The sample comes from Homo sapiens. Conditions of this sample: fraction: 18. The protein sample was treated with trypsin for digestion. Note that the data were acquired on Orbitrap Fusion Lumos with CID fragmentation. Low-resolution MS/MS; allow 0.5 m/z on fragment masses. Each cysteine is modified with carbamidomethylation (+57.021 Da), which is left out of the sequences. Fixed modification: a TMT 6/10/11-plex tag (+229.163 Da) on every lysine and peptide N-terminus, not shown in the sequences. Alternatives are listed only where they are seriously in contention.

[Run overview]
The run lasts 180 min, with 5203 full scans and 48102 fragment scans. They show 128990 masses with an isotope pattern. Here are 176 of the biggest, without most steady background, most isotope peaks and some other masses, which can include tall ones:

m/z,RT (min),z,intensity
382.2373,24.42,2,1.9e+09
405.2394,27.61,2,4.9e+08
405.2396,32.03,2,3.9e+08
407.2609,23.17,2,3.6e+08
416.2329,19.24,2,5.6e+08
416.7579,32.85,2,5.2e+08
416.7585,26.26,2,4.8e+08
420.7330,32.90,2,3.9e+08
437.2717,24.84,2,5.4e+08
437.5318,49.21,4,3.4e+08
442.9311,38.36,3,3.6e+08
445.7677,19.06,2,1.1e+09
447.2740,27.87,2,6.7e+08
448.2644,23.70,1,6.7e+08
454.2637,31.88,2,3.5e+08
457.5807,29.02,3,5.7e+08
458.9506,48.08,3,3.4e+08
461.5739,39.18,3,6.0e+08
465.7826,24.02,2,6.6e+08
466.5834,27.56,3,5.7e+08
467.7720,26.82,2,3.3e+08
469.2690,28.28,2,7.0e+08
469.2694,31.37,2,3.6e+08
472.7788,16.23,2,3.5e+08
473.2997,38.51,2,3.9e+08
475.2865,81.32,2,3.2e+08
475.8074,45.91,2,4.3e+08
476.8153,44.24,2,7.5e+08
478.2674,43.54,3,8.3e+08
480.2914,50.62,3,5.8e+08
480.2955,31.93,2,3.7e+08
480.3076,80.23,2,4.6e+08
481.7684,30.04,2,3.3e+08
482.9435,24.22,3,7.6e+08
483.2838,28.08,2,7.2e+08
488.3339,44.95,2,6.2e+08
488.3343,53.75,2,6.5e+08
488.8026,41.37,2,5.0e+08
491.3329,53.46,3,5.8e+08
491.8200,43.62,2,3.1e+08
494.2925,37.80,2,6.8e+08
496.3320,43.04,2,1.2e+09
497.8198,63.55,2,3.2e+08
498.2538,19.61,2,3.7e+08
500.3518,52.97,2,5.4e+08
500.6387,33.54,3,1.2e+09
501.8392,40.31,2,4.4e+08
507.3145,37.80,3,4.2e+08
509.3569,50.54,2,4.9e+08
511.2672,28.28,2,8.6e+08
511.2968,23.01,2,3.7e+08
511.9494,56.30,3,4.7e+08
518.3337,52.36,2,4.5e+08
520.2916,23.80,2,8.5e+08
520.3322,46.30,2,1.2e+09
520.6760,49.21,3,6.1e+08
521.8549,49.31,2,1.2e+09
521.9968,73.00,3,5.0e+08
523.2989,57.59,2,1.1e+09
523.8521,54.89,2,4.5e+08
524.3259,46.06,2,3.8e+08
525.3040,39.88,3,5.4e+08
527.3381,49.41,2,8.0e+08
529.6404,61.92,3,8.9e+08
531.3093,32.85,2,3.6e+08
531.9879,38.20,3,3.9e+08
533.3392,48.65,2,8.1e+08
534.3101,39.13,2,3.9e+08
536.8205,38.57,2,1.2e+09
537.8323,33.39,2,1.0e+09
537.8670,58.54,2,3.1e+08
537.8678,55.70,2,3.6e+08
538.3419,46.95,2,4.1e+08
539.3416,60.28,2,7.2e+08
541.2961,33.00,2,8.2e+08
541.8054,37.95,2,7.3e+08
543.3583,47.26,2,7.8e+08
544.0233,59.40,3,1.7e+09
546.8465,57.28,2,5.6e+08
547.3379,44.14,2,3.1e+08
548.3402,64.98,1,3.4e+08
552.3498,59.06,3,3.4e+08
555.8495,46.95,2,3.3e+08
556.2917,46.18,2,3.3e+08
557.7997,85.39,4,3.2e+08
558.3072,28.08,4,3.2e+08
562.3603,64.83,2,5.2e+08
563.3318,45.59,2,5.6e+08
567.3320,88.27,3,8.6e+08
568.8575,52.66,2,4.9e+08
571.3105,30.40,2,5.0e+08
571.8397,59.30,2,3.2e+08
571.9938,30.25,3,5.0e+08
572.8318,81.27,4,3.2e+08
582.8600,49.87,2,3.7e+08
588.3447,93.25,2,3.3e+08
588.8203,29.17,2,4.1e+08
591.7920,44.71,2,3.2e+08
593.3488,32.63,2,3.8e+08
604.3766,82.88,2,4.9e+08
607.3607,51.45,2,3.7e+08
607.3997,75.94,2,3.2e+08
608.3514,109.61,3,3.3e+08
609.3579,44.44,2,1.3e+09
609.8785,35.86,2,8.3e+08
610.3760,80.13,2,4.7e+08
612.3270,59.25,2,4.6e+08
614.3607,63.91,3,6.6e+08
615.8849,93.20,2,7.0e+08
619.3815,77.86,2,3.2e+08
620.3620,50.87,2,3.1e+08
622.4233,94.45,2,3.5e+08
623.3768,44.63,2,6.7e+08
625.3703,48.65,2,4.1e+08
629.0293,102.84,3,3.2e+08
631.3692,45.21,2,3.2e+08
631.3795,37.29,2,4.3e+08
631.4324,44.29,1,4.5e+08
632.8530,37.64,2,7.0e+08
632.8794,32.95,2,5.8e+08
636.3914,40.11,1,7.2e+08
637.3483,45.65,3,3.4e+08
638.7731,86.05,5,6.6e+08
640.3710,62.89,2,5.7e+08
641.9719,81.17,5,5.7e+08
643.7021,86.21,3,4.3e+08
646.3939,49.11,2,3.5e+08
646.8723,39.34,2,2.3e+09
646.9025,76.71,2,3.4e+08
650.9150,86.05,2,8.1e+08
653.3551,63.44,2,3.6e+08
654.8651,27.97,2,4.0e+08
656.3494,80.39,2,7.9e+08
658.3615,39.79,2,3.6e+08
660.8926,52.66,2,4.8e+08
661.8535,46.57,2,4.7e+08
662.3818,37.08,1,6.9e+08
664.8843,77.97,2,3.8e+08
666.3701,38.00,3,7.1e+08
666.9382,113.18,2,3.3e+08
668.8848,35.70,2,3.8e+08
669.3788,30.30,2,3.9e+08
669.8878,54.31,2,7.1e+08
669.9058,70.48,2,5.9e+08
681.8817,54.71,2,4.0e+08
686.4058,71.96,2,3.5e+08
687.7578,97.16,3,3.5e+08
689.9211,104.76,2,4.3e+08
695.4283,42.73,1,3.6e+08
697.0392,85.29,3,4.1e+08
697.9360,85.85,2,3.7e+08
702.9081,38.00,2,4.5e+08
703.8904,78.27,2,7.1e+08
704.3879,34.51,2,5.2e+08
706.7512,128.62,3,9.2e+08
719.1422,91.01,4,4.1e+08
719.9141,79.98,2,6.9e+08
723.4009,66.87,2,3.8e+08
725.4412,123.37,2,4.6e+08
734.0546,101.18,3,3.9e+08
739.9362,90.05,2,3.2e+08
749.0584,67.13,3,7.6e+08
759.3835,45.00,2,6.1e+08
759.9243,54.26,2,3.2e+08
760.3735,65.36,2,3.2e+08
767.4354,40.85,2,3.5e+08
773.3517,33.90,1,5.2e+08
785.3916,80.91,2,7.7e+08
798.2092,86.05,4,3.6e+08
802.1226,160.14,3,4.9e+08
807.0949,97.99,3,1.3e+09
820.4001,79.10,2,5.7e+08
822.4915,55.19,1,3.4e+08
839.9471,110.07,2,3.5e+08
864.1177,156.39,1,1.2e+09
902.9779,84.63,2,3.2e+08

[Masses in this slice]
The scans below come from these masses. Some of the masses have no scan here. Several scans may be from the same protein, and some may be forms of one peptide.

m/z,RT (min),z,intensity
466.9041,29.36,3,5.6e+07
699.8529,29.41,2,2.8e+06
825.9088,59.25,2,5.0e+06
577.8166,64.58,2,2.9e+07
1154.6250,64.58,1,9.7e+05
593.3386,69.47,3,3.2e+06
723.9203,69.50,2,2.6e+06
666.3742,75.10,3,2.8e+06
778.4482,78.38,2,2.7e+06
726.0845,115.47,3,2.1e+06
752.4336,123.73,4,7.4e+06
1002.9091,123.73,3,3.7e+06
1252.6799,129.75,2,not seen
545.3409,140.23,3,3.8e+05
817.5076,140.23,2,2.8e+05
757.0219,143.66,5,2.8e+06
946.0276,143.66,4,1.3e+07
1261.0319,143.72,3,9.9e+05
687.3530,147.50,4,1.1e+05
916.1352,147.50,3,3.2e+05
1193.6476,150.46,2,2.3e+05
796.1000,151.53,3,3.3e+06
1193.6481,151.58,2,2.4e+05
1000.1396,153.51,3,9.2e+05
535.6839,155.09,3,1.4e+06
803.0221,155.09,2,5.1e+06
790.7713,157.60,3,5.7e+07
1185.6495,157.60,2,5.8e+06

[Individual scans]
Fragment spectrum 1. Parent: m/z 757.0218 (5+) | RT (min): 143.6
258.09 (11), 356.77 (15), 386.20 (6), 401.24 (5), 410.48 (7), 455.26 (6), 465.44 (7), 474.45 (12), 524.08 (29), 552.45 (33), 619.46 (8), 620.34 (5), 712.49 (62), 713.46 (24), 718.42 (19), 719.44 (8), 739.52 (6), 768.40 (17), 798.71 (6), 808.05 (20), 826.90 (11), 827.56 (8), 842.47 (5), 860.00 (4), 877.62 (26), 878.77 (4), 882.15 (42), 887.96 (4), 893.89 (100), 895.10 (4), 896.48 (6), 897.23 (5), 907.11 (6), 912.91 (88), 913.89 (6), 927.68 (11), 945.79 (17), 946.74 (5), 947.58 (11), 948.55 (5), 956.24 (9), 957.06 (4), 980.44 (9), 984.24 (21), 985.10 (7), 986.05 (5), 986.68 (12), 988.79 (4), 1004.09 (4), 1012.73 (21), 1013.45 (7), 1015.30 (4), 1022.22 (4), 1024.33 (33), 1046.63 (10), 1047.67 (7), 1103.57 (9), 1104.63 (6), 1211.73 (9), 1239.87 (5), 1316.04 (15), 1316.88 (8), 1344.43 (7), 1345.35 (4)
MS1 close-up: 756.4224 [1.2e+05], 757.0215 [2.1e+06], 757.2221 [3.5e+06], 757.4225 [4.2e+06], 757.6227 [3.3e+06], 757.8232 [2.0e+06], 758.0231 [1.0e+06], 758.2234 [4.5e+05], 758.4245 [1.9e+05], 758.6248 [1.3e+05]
Fragment assignments: 258.09 (y3), 356.77 (y5^2+), 474.45 (b6^2+), 552.45 (b8^2+), 619.46 (b3), 712.49 (y5), 713.46 (y5 13C), 718.42 (b4), 719.44 (b4 13C), 893.89 (y24^3+), 945.79 (y26^3+), 947.58 (b6), 948.55 (b6 13C), 980.44 (y8-NH3), 1046.63 (b7), 1047.67 (b7 13C), 1103.57 (b8), 1104.63 (b8 13C), 1316.04 (b22^2+), 1344.43 (b23^2+)
Candidates, best first:
1. YIIVTQVGPGPQILDDPCAHLLGPDGLPKPAA (0.90)

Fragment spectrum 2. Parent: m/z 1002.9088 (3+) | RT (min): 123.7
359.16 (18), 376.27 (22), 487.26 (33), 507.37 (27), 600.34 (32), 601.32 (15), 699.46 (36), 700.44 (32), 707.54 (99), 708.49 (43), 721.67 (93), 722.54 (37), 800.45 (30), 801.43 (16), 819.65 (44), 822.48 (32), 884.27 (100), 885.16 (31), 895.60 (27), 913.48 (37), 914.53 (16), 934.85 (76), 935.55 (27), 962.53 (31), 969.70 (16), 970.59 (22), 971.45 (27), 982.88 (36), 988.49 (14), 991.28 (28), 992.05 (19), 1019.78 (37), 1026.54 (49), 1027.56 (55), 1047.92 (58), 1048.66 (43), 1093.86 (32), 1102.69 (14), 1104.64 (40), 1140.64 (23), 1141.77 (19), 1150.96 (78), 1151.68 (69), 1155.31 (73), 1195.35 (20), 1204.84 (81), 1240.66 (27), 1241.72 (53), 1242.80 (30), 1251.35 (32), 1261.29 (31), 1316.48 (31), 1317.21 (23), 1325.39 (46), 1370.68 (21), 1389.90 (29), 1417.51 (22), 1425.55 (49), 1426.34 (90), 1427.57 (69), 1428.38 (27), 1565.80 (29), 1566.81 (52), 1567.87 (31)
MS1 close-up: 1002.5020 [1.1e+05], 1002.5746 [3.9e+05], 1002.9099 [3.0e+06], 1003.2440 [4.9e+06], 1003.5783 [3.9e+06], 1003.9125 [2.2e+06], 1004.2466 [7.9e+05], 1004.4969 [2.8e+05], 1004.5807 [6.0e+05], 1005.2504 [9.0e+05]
Fragment assignments: 359.16 (b1), 376.27 (y1), 487.26 (b2), 507.37 (y2), 600.34 (b3), 601.32 (b3 13C), 699.46 (b4), 707.54 (y4), 708.49 (y4 13C), 721.67 (b9^2+), 800.45 (b5), 801.43 (b5 13C), 819.65 (b11^2+), 822.48 (y5), 884.27 (b12^2+), 895.60 (b6-H2O), 913.48 (b6), 914.53 (b6 13C), 934.85 (b13^2+), 962.53 (y13^2+), 969.70 (y6), 970.59 (b7), 991.28 (b14^2+), 1019.78 (b15^2+), 1026.54 (y7), 1047.92 (y15^2+), 1150.96 (b17^2+), 1195.35 (y18-H2O^2+), 1240.66 (y9), 1316.48 (b20^2+), 1565.80 (y12)
Candidates, best first:
1. EQIVTIGNKPVETIGFDSIMK (0.99)

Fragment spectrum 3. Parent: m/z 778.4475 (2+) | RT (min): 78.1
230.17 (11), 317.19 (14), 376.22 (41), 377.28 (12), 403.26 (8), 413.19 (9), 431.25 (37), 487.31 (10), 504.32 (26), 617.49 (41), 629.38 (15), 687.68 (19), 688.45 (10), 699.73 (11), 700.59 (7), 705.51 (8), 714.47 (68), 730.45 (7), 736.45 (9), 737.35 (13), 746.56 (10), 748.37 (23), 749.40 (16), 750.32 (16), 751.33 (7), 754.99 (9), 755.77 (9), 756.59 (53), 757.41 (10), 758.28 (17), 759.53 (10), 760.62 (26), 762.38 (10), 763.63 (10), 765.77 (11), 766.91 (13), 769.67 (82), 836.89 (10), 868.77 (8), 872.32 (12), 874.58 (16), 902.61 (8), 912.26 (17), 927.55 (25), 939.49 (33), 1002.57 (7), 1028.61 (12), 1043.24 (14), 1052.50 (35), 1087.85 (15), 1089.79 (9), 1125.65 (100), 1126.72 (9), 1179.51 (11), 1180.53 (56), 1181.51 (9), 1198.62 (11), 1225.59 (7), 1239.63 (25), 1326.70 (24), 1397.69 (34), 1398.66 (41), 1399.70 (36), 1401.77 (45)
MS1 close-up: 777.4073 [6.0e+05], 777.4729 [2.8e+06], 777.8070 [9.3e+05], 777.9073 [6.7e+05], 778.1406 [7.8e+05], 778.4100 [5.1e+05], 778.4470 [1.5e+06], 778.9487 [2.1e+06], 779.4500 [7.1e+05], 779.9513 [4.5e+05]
Fragment assignments: 317.19 (b1), 376.22 (y1), 377.28 (y1 13C), 403.26 (a2), 413.19 (b2-H2O), 431.25 (b2), 487.31 (y2-NH3), 504.32 (y2), 617.49 (y3), 629.38 (b4), 748.37 (a5), 769.67 (parent-H2O^2+), 927.55 (y5), 939.49 (b6), 1028.61 (y6), 1052.50 (b7), 1125.65 (y7), 1126.72 (y7 13C), 1180.53 (b8), 1181.51 (b8 13C), 1239.63 (y8)
Candidates, best first:
1. SNPTFYLQK (0.99)

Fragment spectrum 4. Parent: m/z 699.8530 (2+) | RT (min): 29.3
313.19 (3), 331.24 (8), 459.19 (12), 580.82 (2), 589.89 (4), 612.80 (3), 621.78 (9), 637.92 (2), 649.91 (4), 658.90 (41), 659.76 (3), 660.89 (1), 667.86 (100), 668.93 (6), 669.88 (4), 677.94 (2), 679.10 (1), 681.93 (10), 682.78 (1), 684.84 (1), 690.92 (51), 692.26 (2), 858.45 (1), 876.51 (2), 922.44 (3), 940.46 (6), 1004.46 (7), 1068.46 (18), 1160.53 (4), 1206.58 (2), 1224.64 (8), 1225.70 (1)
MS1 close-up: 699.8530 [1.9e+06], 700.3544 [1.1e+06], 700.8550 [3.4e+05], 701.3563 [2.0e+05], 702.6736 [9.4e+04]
Fragment assignments: 313.19 (y2-H2O), 331.24 (y2), 459.19 (b3), 612.80 (b9^2+), 690.92 (parent-H2O^2+), 922.44 (y7-H2O), 940.46 (y7), 1068.46 (b8), 1206.58 (b9-H2O), 1224.64 (b9), 1225.70 (b9 13C)
Candidates, best first:
1. GGDLM[Oxidation]AYDRR (0.90)

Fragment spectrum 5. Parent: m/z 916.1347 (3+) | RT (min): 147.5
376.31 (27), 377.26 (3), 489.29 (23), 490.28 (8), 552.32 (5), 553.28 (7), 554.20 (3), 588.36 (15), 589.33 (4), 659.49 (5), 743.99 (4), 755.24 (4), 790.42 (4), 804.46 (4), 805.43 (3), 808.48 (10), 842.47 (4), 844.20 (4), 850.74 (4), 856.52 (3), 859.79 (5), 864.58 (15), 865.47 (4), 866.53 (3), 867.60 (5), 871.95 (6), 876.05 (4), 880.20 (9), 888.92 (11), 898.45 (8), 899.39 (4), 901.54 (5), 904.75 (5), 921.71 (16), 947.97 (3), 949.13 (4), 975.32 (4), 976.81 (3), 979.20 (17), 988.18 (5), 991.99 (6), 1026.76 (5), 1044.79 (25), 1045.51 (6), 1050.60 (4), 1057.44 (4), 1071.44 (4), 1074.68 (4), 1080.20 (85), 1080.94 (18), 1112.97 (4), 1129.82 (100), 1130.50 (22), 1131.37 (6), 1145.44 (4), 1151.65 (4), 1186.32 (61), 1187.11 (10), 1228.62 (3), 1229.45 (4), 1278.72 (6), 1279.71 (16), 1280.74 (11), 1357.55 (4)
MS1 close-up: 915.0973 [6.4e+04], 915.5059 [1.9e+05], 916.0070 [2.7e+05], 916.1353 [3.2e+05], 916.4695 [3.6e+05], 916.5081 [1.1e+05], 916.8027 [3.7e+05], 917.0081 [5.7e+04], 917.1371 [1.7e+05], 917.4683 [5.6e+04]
Fragment assignments: 376.31 (y1), 377.26 (y1 13C), 489.29 (y2), 490.28 (y2 13C), 588.36 (y3), 589.33 (y3 13C), 659.49 (y4), 743.99 (b10^2+), 790.42 (y5), 808.48 (b11^2+), 921.71 (b13^2+), 979.20 (b14^2+), 1044.79 (b15^2+), 1080.20 (b16^2+), 1129.82 (b17^2+), 1186.32 (b18^2+), 1228.62 (b8), 1357.55 (b9)
Candidates, best first:
1. YYQSEEQAEEELLDMAVLK (0.90)

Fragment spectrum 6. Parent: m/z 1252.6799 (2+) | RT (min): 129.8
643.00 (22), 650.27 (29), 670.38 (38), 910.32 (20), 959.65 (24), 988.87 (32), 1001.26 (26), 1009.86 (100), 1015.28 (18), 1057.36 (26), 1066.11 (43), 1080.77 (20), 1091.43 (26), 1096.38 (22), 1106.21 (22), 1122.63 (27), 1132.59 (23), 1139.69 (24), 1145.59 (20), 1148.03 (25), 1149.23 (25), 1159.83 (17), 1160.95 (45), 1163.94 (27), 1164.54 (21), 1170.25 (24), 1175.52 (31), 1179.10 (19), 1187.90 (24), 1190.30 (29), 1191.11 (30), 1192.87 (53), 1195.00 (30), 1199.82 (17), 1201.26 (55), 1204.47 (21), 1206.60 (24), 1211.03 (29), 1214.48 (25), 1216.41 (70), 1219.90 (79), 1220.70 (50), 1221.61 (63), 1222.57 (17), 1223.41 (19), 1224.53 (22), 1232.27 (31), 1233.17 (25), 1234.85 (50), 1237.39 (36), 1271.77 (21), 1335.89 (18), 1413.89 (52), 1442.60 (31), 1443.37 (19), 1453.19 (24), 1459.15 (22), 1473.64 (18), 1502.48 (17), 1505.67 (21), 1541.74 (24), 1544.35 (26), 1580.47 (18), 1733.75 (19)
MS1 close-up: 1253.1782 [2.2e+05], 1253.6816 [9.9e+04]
Fragment assignments: 650.27 (y5), 670.38 (b4), 1057.36 (b8), 1091.43 (y9), 1204.47 (y10), 1413.89 (b11), 1541.74 (b12), 1733.75 (y15)
Candidates, best first:
1. IITITGTQDQIQNAQYLLQN (0.75)

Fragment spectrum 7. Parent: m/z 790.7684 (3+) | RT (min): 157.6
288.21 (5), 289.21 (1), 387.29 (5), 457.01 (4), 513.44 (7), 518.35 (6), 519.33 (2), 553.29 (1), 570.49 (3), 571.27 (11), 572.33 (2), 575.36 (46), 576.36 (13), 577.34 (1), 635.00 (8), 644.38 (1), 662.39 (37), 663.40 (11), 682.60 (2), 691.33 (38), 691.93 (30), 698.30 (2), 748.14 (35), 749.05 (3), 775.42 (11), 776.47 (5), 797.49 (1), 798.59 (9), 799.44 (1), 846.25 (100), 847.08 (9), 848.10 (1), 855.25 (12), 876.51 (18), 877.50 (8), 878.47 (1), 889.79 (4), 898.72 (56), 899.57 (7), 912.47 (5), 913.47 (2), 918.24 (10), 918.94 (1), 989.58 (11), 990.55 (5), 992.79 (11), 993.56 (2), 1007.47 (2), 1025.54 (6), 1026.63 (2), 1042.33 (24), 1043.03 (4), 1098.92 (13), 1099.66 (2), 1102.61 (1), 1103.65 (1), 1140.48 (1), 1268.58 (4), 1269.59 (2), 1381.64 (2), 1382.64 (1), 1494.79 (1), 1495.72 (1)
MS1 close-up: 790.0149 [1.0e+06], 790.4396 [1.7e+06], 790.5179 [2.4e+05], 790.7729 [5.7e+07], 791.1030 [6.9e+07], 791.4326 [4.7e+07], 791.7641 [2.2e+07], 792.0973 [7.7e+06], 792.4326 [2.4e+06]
Fragment assignments: 288.21 (y2), 387.29 (y3), 513.44 (b7^2+), 518.35 (y4), 519.33 (y4 13C), 571.27 (b3), 572.33 (b3 13C), 575.36 (y5), 576.36 (y5 13C), 635.00 (b9^2+), 662.39 (y6), 663.40 (y6 13C), 682.60 (b10-H2O^2+), 691.33 (b10^2+), 748.14 (b11^2+), 775.42 (y7), 776.47 (y7 13C), 797.49 (b5), 798.59 (b12^2+), 846.25 (b13-H2O^2+), 855.25 (b13^2+), 876.51 (y8), 877.50 (y8 13C), 898.72 (b14^2+), 912.47 (b6), 913.47 (b6 13C), 918.24 (b15-H2O^2+), 989.58 (y9), 990.55 (y9 13C), 992.79 (b16^2+), 1025.54 (b7), 1026.63 (b7 13C), 1042.33 (b17^2+), 1098.92 (b18^2+), 1268.58 (b9), 1269.59 (b9 13C), 1494.79 (b11), 1495.72 (b11 13C)
Candidates, best first:
1. NLNPEDIDQLITISGMVIR (0.99)

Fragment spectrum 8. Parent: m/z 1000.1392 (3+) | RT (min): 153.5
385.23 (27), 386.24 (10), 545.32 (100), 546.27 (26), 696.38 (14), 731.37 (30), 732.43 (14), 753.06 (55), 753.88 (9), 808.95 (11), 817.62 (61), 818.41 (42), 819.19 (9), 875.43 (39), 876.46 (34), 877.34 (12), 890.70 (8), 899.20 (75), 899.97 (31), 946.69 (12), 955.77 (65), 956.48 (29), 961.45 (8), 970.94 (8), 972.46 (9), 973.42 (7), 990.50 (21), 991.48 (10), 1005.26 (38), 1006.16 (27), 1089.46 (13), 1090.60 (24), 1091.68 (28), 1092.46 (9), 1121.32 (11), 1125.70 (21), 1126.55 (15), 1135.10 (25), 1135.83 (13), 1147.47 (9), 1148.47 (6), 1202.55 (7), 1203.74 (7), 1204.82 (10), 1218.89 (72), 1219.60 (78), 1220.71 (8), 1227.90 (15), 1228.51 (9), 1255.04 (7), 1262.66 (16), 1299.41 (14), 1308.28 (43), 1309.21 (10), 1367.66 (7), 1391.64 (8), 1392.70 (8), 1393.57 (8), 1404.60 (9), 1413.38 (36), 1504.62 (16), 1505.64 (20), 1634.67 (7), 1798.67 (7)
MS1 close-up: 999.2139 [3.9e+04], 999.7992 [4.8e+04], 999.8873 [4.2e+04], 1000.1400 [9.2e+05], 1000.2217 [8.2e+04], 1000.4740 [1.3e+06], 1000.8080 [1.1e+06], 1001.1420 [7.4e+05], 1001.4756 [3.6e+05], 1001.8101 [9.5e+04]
Fragment assignments: 385.23 (y3), 386.24 (y3 13C), 545.32 (y4), 546.27 (y4 13C), 696.38 (b10^2+), 731.37 (y5), 732.43 (y5 13C), 753.06 (b11^2+), 817.62 (b12^2+), 818.41 (y6), 875.43 (y7), 899.20 (b13^2+), 946.69 (b14-H2O^2+), 955.77 (b14^2+), 961.45 (b6), 972.46 (y8-H2O), 990.50 (y8), 991.48 (y8 13C), 1005.26 (b15^2+), 1089.46 (y9), 1125.70 (b18-H2O^2+), 1147.47 (b8), 1148.47 (b8 13C), 1202.55 (y10), 1203.74 (y10 13C), 1218.89 (b19-H2O^2+), 1227.90 (b19^2+), 1228.51 (y20^2+), 1262.66 (b9), 1391.64 (b10), 1392.70 (b10 13C), 1504.62 (b11)
Candidates, best first:
1. ILSECEDADEIEYLVDGSWCPIR (0.99)

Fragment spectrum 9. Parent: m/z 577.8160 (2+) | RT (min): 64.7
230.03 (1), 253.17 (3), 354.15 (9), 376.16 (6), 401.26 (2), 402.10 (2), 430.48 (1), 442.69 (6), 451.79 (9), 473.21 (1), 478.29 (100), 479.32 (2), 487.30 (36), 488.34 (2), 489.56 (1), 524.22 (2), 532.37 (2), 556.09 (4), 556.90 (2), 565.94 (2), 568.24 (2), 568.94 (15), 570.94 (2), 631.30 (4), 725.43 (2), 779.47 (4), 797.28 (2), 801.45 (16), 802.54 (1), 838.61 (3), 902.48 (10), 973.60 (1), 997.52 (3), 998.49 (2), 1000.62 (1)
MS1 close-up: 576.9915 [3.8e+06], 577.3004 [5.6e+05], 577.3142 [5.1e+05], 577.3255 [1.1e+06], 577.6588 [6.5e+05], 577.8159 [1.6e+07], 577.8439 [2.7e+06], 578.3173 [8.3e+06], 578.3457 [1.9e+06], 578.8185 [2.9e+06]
Fragment assignments: 253.17 (y2), 354.15 (y3), 532.37 (b4), 568.94 (parent-H2O^2+), 631.30 (b5), 801.45 (b7), 802.54 (b7 13C), 902.48 (b8)
Candidates, best first:
1. GSSAVGLTAY (0.99)

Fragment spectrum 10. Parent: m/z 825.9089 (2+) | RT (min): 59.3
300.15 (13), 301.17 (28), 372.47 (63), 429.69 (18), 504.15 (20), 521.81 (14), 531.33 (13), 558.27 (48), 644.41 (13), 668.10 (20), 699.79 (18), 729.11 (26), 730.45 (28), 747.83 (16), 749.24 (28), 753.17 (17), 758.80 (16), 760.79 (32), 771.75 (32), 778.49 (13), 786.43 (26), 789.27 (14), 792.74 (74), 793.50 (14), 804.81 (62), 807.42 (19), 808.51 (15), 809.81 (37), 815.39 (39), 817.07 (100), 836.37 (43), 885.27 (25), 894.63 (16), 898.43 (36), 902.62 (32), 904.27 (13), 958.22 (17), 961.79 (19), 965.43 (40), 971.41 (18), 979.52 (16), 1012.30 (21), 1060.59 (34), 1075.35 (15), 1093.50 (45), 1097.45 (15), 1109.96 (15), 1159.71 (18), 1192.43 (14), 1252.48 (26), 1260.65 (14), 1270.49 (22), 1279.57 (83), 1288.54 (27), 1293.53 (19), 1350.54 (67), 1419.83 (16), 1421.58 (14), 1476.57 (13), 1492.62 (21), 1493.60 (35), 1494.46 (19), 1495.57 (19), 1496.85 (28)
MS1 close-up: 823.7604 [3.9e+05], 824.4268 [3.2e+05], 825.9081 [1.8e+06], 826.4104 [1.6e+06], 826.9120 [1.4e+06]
Fragment assignments: 301.17 (b1), 558.27 (b3), 749.24 (y7), 815.39 (b5), 817.07 (parent-H2O^2+), 836.37 (y8), 965.43 (y9), 1060.59 (b8), 1093.50 (y10), 1159.71 (b9), 1260.65 (a10), 1279.57 (y11), 1288.54 (b10), 1350.54 (y12), 1476.57 (b12)
Candidates, best first:
1. AAWQESTGVEMGR (0.99)

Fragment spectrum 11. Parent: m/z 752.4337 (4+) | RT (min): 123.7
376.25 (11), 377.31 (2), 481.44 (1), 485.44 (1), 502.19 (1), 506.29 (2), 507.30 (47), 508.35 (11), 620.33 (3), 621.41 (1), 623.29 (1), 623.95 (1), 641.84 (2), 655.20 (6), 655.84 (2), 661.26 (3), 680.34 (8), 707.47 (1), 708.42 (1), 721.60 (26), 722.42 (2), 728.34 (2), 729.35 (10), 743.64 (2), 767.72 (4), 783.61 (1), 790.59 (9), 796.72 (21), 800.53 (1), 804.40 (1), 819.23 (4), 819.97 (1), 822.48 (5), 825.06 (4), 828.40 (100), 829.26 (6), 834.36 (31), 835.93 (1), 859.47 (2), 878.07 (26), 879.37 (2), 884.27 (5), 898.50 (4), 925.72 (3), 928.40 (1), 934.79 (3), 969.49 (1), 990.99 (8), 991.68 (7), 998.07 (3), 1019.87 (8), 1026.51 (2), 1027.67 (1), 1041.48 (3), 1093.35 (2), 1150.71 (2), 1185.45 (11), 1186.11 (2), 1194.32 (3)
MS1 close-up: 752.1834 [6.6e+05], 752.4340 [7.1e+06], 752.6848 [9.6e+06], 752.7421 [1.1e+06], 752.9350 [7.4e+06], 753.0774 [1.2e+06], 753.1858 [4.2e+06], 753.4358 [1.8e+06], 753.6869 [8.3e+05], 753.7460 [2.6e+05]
The same neutral mass as scan 2, in a different charge state and at about the same time. Recurring here: that scan's b9^2+, b12^2+, b13^2+, b14^2+, b15^2+, y1, y2 and y5.
Fragment assignments: 376.25 (y1), 377.31 (y1 13C), 507.30 (y2), 508.35 (y2 13C), 620.33 (y3), 621.41 (y3 13C), 721.60 (b9^2+), 822.48 (y5), 884.27 (b12^2+), 925.72 (b13-H2O^2+), 934.79 (b13^2+), 990.99 (b14^2+), 1019.87 (b15^2+), 1194.32 (b18^2+)
Candidates, best first:
1. EQIVTIGNKPVETIGFDSIMK (0.99)

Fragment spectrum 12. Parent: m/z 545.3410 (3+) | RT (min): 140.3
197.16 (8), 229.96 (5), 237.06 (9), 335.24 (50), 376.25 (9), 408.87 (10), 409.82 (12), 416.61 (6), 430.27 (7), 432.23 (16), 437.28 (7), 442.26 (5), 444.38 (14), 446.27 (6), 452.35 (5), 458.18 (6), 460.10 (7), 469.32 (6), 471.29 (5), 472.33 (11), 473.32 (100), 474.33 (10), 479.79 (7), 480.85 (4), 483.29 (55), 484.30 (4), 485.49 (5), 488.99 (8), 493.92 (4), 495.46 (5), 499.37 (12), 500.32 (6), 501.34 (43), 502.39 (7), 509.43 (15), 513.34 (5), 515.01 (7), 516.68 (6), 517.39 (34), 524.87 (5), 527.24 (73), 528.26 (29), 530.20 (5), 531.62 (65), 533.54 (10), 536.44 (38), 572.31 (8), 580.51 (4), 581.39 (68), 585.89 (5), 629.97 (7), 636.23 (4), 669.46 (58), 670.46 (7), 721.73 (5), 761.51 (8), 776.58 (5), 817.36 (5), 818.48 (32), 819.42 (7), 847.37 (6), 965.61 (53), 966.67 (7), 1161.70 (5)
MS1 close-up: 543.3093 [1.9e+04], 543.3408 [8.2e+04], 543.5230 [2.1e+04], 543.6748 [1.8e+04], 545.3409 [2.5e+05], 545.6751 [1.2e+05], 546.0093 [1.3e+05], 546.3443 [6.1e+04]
Fragment assignments: 237.06 (y2^2+), 335.24 (y4^2+), 376.25 (y1), 408.87 (y5^2+), 409.82 (b6^2+), 437.28 (y6^2+), 473.32 (y2), 474.33 (y2 13C), 483.29 (b7^2+), 493.92 (y7^2+), 531.62 (b8^2+), 581.39 (b9^2+), 629.97 (b10^2+), 669.46 (y4), 670.46 (y4 13C), 761.51 (b5), 818.48 (b6), 819.42 (b6 13C), 965.61 (b7), 966.67 (b7 13C), 1161.70 (b9)
Candidates, best first:
1. ALFSIGFPVPK (0.99)

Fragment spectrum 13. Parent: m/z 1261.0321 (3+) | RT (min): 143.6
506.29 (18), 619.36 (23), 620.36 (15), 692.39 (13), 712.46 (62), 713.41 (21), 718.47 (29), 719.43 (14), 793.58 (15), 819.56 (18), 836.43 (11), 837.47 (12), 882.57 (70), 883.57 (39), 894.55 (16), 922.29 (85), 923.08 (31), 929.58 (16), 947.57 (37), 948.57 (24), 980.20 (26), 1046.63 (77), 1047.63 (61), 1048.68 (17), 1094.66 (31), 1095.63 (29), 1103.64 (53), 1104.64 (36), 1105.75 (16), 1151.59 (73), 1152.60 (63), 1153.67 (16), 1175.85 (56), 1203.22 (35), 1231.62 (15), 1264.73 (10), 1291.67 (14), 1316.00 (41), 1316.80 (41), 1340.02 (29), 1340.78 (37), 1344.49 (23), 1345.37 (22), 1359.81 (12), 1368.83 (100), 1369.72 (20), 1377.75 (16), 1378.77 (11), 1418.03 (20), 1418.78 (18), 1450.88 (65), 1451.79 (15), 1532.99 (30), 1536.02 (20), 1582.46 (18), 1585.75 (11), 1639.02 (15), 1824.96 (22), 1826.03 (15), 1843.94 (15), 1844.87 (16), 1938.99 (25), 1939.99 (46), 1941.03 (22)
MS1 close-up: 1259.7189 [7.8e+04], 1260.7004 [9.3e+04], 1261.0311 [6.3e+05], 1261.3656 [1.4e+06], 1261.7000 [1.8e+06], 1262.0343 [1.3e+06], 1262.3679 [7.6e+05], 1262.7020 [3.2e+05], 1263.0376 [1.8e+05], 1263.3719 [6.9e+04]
The same neutral mass as scan 1, at another charge and at about the same time. The peaks in common include scan 1's b3, b4, b6, b7, b8, b22^2+, b23^2+ and y5.
Fragment assignments: 506.29 (b2), 619.36 (b3), 712.46 (y5), 713.41 (y5 13C), 718.47 (b4), 719.43 (b4 13C), 793.58 (y14^2+), 819.56 (b5), 882.57 (y7), 883.57 (y7 13C), 922.29 (y16^2+), 929.58 (b6-H2O), 947.57 (b6), 948.57 (b6 13C), 1046.63 (b7), 1047.63 (b7 13C), 1094.66 (y9), 1103.64 (b8), 1104.64 (b8 13C), 1151.59 (y10), 1152.60 (y10 13C), 1231.62 (b31^3+), 1264.73 (y11), 1291.67 (y23^2+), 1316.00 (b22^2+), 1340.02 (y24^2+), 1344.49 (b23^2+), 1359.81 (y12-H2O or y25-NH3^2+), 1377.75 (y12), 1378.77 (y12 13C), 1418.03 (y26^2+), 1824.96 (y16-H2O), 1826.03 (y16-H2O 13C), 1938.99 (b16)
Candidates, best first:
1. YIIVTQVGPGPQILDDPCAHLLGPDGLPKPAA (0.99)

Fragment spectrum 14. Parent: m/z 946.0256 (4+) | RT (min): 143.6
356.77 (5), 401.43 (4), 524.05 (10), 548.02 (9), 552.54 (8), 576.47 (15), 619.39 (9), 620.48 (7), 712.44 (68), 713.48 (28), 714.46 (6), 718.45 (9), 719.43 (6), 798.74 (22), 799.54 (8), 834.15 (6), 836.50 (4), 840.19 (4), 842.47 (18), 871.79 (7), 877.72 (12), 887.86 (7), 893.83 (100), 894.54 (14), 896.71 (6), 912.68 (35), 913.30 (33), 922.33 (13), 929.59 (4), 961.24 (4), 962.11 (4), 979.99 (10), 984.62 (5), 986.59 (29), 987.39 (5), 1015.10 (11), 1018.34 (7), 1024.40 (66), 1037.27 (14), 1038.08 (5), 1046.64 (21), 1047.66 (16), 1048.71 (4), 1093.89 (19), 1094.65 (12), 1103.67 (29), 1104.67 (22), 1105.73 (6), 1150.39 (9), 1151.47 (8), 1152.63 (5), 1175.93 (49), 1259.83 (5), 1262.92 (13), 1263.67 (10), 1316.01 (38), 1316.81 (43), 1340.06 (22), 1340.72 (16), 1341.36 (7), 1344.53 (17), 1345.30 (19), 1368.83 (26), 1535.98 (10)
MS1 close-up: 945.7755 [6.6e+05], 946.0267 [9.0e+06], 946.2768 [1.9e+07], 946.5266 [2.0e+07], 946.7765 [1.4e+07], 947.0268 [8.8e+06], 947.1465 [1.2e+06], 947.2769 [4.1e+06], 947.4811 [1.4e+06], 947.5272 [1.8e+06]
The same neutral mass as scan 1, at another charge and at about the same time. Recurring here: scan 1's b4, b7, b8, b22^2+, b23^2+, y5, y5^2+ and y24^3+.
Fragment assignments: 356.77 (y5^2+), 524.05 (b7^2+), 548.02 (y9^2+), 576.47 (y10^2+), 619.39 (b3), 712.44 (y5), 713.48 (y5 13C), 718.45 (b4), 798.74 (b13^2+), 842.47 (y22^3+), 893.83 (y24^3+), 912.68 (y25^3+ or b15^2+), 922.33 (y16^2+), 929.59 (b6-H2O), 961.24 (b16-H2O^2+), 979.99 (y17^2+), 1037.27 (y18^2+), 1046.64 (b7), 1047.66 (b7 13C), 1093.89 (y19^2+), 1103.67 (b8), 1104.67 (b8 13C), 1150.39 (y20^2+), 1262.92 (y22^2+), 1316.01 (b22^2+), 1340.06 (y24^2+), 1344.53 (b23^2+)
Candidates, best first:
1. YIIVTQVGPGPQILDDPCAHLLGPDGLPKPAA (0.90)

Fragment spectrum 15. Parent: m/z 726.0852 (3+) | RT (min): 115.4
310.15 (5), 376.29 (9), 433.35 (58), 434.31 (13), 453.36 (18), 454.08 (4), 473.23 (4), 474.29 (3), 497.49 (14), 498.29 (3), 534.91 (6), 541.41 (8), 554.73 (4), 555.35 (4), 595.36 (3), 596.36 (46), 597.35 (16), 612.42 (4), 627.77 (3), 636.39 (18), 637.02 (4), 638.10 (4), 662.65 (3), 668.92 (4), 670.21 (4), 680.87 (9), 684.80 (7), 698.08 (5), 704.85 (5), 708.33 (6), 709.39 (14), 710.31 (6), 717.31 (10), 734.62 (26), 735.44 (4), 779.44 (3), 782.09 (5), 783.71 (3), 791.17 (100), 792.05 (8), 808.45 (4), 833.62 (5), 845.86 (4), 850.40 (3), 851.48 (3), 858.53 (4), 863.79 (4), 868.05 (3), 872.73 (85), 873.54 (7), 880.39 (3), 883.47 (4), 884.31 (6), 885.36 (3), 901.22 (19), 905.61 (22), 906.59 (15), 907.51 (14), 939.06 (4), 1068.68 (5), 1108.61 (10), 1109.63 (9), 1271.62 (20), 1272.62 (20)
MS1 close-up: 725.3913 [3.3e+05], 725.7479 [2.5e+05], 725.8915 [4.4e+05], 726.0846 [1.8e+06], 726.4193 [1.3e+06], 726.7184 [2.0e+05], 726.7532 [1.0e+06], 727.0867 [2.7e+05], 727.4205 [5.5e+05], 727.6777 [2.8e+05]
Fragment assignments: 376.29 (y1), 433.35 (y2), 434.31 (y2 13C), 453.36 (y6^2+), 497.49 (b8^2+), 534.91 (y7^2+), 541.41 (b3), 596.36 (y3), 597.35 (y3 13C), 612.42 (b4), 636.39 (b10^2+), 709.39 (y4), 710.31 (y4 13C), 734.62 (b12^2+), 791.17 (b13^2+), 808.45 (y5), 872.73 (b14^2+), 901.22 (b15^2+), 905.61 (y6), 906.59 (y6 13C), 1068.68 (y7), 1108.61 (b9), 1109.63 (b9 13C), 1271.62 (b10), 1272.62 (b10 13C)
Candidates, best first:
1. TPLAGPNIDYPVLYGK (0.99)

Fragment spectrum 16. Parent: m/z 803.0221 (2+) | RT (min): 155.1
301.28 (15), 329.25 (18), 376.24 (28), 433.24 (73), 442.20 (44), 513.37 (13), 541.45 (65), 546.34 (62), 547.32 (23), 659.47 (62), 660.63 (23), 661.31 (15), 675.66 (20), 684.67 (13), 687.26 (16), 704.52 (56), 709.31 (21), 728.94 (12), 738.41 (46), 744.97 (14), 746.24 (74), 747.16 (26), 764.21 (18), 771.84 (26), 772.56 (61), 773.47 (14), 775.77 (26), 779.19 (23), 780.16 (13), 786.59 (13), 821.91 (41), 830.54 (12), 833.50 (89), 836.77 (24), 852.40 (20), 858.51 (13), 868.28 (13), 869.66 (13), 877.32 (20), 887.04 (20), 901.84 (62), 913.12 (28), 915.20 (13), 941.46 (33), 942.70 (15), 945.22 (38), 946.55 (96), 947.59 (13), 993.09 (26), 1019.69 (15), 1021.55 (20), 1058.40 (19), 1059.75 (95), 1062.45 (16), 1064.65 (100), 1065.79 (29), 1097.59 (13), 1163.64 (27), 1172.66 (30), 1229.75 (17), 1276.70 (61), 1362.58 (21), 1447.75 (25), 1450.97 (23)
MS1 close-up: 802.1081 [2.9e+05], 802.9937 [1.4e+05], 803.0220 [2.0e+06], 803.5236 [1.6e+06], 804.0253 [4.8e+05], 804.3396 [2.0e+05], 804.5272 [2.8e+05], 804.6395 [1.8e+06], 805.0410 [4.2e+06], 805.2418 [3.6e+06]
Fragment assignments: 301.28 (a1), 329.25 (b1), 376.24 (y1), 433.24 (y2), 442.20 (b2), 513.37 (a3), 541.45 (b3), 546.34 (y3), 547.32 (y3 13C), 659.47 (y4), 660.63 (y4 13C), 704.52 (b4), 772.56 (y5), 773.47 (y5 13C), 833.50 (b5), 901.84 (y6), 946.55 (b6), 947.59 (b6 13C), 1059.75 (b7), 1064.65 (y7), 1065.79 (y7 13C), 1163.64 (y8), 1172.66 (b8), 1229.75 (b9), 1276.70 (y9)
Candidates, best first:
1. VLVYELLLGK (0.99)

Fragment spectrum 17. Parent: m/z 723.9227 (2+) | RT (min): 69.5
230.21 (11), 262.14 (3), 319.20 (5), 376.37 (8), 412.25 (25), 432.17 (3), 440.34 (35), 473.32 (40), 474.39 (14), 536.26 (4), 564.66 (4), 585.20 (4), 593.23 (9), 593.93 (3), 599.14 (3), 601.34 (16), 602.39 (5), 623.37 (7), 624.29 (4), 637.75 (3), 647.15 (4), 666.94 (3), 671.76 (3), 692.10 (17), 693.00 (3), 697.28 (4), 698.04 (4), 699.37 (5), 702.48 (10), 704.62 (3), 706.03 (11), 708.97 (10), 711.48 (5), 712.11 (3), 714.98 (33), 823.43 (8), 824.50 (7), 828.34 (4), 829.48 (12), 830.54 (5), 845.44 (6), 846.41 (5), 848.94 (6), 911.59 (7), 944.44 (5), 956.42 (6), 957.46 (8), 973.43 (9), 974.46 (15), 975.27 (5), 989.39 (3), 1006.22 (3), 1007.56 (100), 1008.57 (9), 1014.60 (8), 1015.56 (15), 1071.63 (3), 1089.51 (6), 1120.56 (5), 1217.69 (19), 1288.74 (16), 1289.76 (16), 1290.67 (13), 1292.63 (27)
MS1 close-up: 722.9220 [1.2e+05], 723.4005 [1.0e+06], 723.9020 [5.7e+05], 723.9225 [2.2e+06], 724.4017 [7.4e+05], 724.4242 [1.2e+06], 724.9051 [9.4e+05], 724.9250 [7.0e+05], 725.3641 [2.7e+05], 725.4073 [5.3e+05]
Fragment assignments: 376.37 (y1), 412.25 (a2 or y5^2+), 440.34 (b2), 536.26 (y2), 623.37 (y3), 711.48 (b5), 714.98 (parent-H2O^2+), 823.43 (y5), 911.59 (b7), 1007.56 (y7), 1008.57 (y7 13C), 1071.63 (b8), 1120.56 (y8)
Candidates, best first:
1. PLPSSLSCK (0.99)

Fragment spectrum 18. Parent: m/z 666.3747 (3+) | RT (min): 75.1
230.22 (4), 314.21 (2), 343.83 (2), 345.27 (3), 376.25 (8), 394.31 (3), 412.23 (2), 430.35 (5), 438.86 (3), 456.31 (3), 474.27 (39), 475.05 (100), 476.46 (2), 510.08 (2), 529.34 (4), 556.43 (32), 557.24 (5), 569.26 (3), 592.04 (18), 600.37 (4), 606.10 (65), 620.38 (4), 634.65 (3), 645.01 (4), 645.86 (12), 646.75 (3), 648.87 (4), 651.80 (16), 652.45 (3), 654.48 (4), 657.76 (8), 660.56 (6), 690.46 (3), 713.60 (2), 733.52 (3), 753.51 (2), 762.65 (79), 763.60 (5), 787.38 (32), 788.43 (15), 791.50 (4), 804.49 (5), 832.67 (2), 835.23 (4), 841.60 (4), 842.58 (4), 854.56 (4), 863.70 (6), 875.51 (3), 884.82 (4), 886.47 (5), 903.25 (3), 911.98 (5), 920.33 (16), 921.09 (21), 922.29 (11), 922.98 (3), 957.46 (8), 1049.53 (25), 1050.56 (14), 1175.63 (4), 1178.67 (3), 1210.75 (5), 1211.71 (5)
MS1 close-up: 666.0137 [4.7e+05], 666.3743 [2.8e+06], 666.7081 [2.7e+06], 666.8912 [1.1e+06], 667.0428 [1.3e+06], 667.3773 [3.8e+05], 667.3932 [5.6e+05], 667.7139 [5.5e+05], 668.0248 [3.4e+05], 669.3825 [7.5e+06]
Fragment assignments: 394.31 (y7^2+), 456.31 (y4-H2O), 474.27 (y4), 475.05 (b4^2+), 556.43 (b5^2+), 606.10 (b6^2+), 645.86 (b7-NH3^2+ or b7-H2O^2+), 654.48 (b7^2+), 690.46 (y6), 762.65 (b9^2+), 787.38 (y7), 788.43 (y7 13C), 863.70 (b11^2+), 886.47 (y8), 911.98 (b12^2+), 1049.53 (y9), 1050.56 (y9 13C), 1210.75 (b6)
Candidates, best first:
1. VKFDYVPTDTTPR (0.99)

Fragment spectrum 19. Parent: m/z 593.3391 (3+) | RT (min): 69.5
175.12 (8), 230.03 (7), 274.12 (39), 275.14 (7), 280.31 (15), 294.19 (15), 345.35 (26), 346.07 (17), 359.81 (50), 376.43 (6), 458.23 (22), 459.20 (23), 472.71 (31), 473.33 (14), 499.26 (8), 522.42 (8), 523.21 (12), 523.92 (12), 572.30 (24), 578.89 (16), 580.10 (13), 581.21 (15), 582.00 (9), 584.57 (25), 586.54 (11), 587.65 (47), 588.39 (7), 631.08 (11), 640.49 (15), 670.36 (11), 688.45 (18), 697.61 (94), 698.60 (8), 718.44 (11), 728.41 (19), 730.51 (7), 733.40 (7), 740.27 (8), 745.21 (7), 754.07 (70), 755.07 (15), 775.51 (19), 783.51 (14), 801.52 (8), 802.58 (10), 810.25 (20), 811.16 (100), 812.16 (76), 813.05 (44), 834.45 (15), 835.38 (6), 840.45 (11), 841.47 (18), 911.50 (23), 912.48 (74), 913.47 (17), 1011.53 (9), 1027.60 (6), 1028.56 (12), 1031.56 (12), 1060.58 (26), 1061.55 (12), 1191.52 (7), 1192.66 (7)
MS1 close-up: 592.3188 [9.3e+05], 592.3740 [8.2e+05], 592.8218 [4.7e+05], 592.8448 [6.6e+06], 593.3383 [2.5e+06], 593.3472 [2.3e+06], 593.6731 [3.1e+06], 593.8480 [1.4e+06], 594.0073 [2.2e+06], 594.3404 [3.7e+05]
Fragment assignments: 175.12 (y1), 359.81 (b2^2+), 472.71 (b4^2+), 499.26 (y4), 523.21 (b5^2+), 640.49 (b7^2+), 688.45 (b8-H2O^2+), 697.61 (b8^2+), 718.44 (b2), 733.40 (y6), 754.07 (b9^2+), 802.58 (b10^2+), 834.45 (y7), 835.38 (y7 13C), 1027.60 (b5-H2O), 1060.58 (y9), 1061.55 (y9 13C), 1191.52 (y10), 1192.66 (b6)
Candidates, best first:
1. KMPETFSNLPR (0.99)

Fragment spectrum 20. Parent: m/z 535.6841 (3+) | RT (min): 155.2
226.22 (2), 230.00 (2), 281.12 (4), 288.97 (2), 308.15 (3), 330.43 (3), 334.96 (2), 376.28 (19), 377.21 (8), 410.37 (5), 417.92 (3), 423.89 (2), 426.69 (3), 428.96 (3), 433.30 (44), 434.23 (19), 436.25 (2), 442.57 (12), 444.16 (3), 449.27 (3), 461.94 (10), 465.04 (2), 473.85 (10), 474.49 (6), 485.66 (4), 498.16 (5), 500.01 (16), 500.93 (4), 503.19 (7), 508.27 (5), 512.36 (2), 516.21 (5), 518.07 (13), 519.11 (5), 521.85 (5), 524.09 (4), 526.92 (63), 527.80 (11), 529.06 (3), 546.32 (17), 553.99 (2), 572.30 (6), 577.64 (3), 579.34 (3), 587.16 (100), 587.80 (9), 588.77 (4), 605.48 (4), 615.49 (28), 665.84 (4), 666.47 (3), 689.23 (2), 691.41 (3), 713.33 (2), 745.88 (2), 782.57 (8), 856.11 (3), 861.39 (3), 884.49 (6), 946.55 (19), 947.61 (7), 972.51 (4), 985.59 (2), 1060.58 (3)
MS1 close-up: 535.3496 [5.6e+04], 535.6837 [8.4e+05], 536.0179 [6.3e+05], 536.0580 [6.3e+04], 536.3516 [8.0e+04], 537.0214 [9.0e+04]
The same neutral mass as scan 16, at another charge and at about the same time. Shared peaks include scan 16's b6, y1, y2 and y3.
Fragment assignments: 376.28 (y1), 433.30 (y2), 473.85 (b6^2+), 546.32 (y3), 587.16 (b8^2+), 615.49 (b9^2+), 946.55 (b6), 947.61 (b6 13C)
Candidates, best first:
1. VLVYELLLGK (0.98)

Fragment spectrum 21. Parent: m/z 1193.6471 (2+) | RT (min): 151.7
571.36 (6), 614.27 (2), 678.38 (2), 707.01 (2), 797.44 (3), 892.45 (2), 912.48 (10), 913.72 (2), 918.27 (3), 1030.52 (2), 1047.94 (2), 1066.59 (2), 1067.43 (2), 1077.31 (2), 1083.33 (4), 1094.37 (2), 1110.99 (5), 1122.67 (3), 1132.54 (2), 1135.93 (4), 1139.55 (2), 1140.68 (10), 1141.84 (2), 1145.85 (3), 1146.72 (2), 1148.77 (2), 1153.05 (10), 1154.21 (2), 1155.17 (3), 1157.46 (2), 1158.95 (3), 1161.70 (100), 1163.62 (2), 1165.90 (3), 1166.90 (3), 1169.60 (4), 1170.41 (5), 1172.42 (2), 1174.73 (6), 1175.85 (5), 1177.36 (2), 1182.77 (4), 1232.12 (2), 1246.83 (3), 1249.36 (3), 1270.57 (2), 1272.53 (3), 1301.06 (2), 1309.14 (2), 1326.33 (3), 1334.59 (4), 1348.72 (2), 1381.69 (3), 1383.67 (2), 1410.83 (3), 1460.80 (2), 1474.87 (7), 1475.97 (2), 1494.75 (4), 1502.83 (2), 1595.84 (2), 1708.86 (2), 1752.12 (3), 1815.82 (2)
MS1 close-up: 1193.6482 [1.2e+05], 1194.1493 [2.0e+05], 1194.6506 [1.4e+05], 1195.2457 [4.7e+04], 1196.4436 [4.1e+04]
Against scan 7, the neutral mass is about 16.00 Da heavier. Shared peaks include scan 7's b3, b5, b6 and b11. Shifted by that mass: that scan's y6 to 678.38, y8 to 892.45.
Fragment assignments: 571.36 (b3), 678.38 (y6), 797.44 (b5), 892.45 (y8), 912.48 (b6), 1122.67 (b8-H2O), 1140.68 (b8), 1141.84 (b8 13C), 1246.83 (y11), 1381.69 (b10), 1474.87 (y13), 1475.97 (y13 13C), 1494.75 (b11), 1595.84 (b12), 1708.86 (b13)
Candidates, best first:
1. NLNPEDIDQLITISGM[Oxidation]VIR (0.90)

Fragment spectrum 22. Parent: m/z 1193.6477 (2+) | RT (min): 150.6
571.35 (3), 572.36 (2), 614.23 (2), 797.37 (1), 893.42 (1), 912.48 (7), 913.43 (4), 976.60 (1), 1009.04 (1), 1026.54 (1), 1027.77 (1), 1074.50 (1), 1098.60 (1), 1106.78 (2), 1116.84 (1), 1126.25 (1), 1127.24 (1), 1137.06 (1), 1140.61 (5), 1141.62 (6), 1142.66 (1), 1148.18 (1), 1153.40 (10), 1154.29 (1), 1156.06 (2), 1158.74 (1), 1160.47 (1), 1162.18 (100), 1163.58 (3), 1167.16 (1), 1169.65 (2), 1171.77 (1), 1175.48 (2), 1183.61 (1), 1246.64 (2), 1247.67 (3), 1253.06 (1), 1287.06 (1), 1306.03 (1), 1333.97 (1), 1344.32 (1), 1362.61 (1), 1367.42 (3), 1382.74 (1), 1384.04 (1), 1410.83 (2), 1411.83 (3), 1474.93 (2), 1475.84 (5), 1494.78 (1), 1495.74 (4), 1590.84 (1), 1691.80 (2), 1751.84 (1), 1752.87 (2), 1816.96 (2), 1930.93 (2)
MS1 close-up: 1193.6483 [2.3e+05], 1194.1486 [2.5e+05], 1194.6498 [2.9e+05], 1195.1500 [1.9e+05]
The same precursor as scan 21. Shared peaks include scan 21's b3, b6, b8 and y11.
Fragment assignments: 571.35 (b3), 912.48 (b6), 913.43 (b6 13C), 1140.61 (b8), 1246.64 (y11)
Candidates, best first:
1. NLNPEDIDQLITISGM[Oxidation]VIR (0.90)

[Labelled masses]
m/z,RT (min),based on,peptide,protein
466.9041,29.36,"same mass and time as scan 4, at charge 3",GGDLM[Oxidation]AYDRR,HNRNPK
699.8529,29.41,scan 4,GGDLM[Oxidation]AYDRR,HNRNPK
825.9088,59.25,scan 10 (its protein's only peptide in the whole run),AAWQESTGVEMGR,IRS1 (rests on one peptide)
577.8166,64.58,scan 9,GSSAVGLTAY,MCM4
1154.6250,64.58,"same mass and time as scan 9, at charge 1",GSSAVGLTAY,MCM4
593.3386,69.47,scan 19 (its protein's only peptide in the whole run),KMPETFSNLPR,NDFIP1 (rests on one peptide)
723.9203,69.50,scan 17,PLPSSLSCK,MVD
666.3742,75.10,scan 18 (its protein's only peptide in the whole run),VKFDYVPTDTTPR,MORC2 (rests on one peptide)
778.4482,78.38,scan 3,SNPTFYLQK,ACAD11
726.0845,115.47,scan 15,TPLAGPNIDYPVLYGK,PIAS4
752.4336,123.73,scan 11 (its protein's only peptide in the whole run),EQIVTIGNKPVETIGFDSIMK,TBCE (rests on one peptide)
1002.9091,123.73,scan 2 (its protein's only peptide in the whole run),EQIVTIGNKPVETIGFDSIMK,TBCE (rests on one peptide)
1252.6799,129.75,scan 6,IITITGTQDQIQNAQYLLQN (uncertain),"HNRNPK, if the peptide is right"
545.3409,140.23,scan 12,ALFSIGFPVPK,ACAD11
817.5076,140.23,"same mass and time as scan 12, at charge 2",ALFSIGFPVPK,ACAD11
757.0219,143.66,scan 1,YIIVTQVGPGPQILDDPCAHLLGPDGLPKPAA,MVD
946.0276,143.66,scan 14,YIIVTQVGPGPQILDDPCAHLLGPDGLPKPAA,MVD
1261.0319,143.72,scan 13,YIIVTQVGPGPQILDDPCAHLLGPDGLPKPAA,MVD
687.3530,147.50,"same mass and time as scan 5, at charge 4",YYQSEEQAEEELLDMAVLK,MCM4
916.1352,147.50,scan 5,YYQSEEQAEEELLDMAVLK,MCM4
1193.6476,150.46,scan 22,NLNPEDIDQLITISGM[Oxidation]VIR,MCM4
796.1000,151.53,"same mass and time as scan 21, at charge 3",NLNPEDIDQLITISGM[Oxidation]VIR,MCM4
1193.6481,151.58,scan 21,NLNPEDIDQLITISGM[Oxidation]VIR,MCM4
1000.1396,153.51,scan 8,ILSECEDADEIEYLVDGSWCPIR,PIAS4
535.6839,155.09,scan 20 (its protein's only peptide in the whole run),VLVYELLLGK,NSUN5 (rests on one peptide)
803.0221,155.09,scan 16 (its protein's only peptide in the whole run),VLVYELLLGK,NSUN5 (rests on one peptide)
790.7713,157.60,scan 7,NLNPEDIDQLITISGMVIR,MCM4
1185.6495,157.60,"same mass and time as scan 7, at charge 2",NLNPEDIDQLITISGMVIR,MCM4

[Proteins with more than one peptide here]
- Scans 1, 13, 14 and 17: 2 peptides of Diphosphomevalonate decarboxylase (MVD, P53602). These scans cover residues 101-109 and 369-400 of its 400 residues.
- Scans 3 and 12: 2 peptides of Acyl-CoA dehydrogenase family member 11 (ACAD11, Q709F0). These scans cover residues 54-62 and 93-103 of its 780 residues.
- Scans 5, 7, 9, 21 and 22: 3 peptides of DNA replication licensing factor MCM4 (MCM4, P33991). These scans cover residues 273-291, 537-546 and 670-688 of its 863 residues.
- Scans 8 and 15: 2 peptides of E3 SUMO-protein ligase PIAS4 (PIAS4, Q8N2W9). These scans cover residues 99-114 and 386-408 of its 510 residues.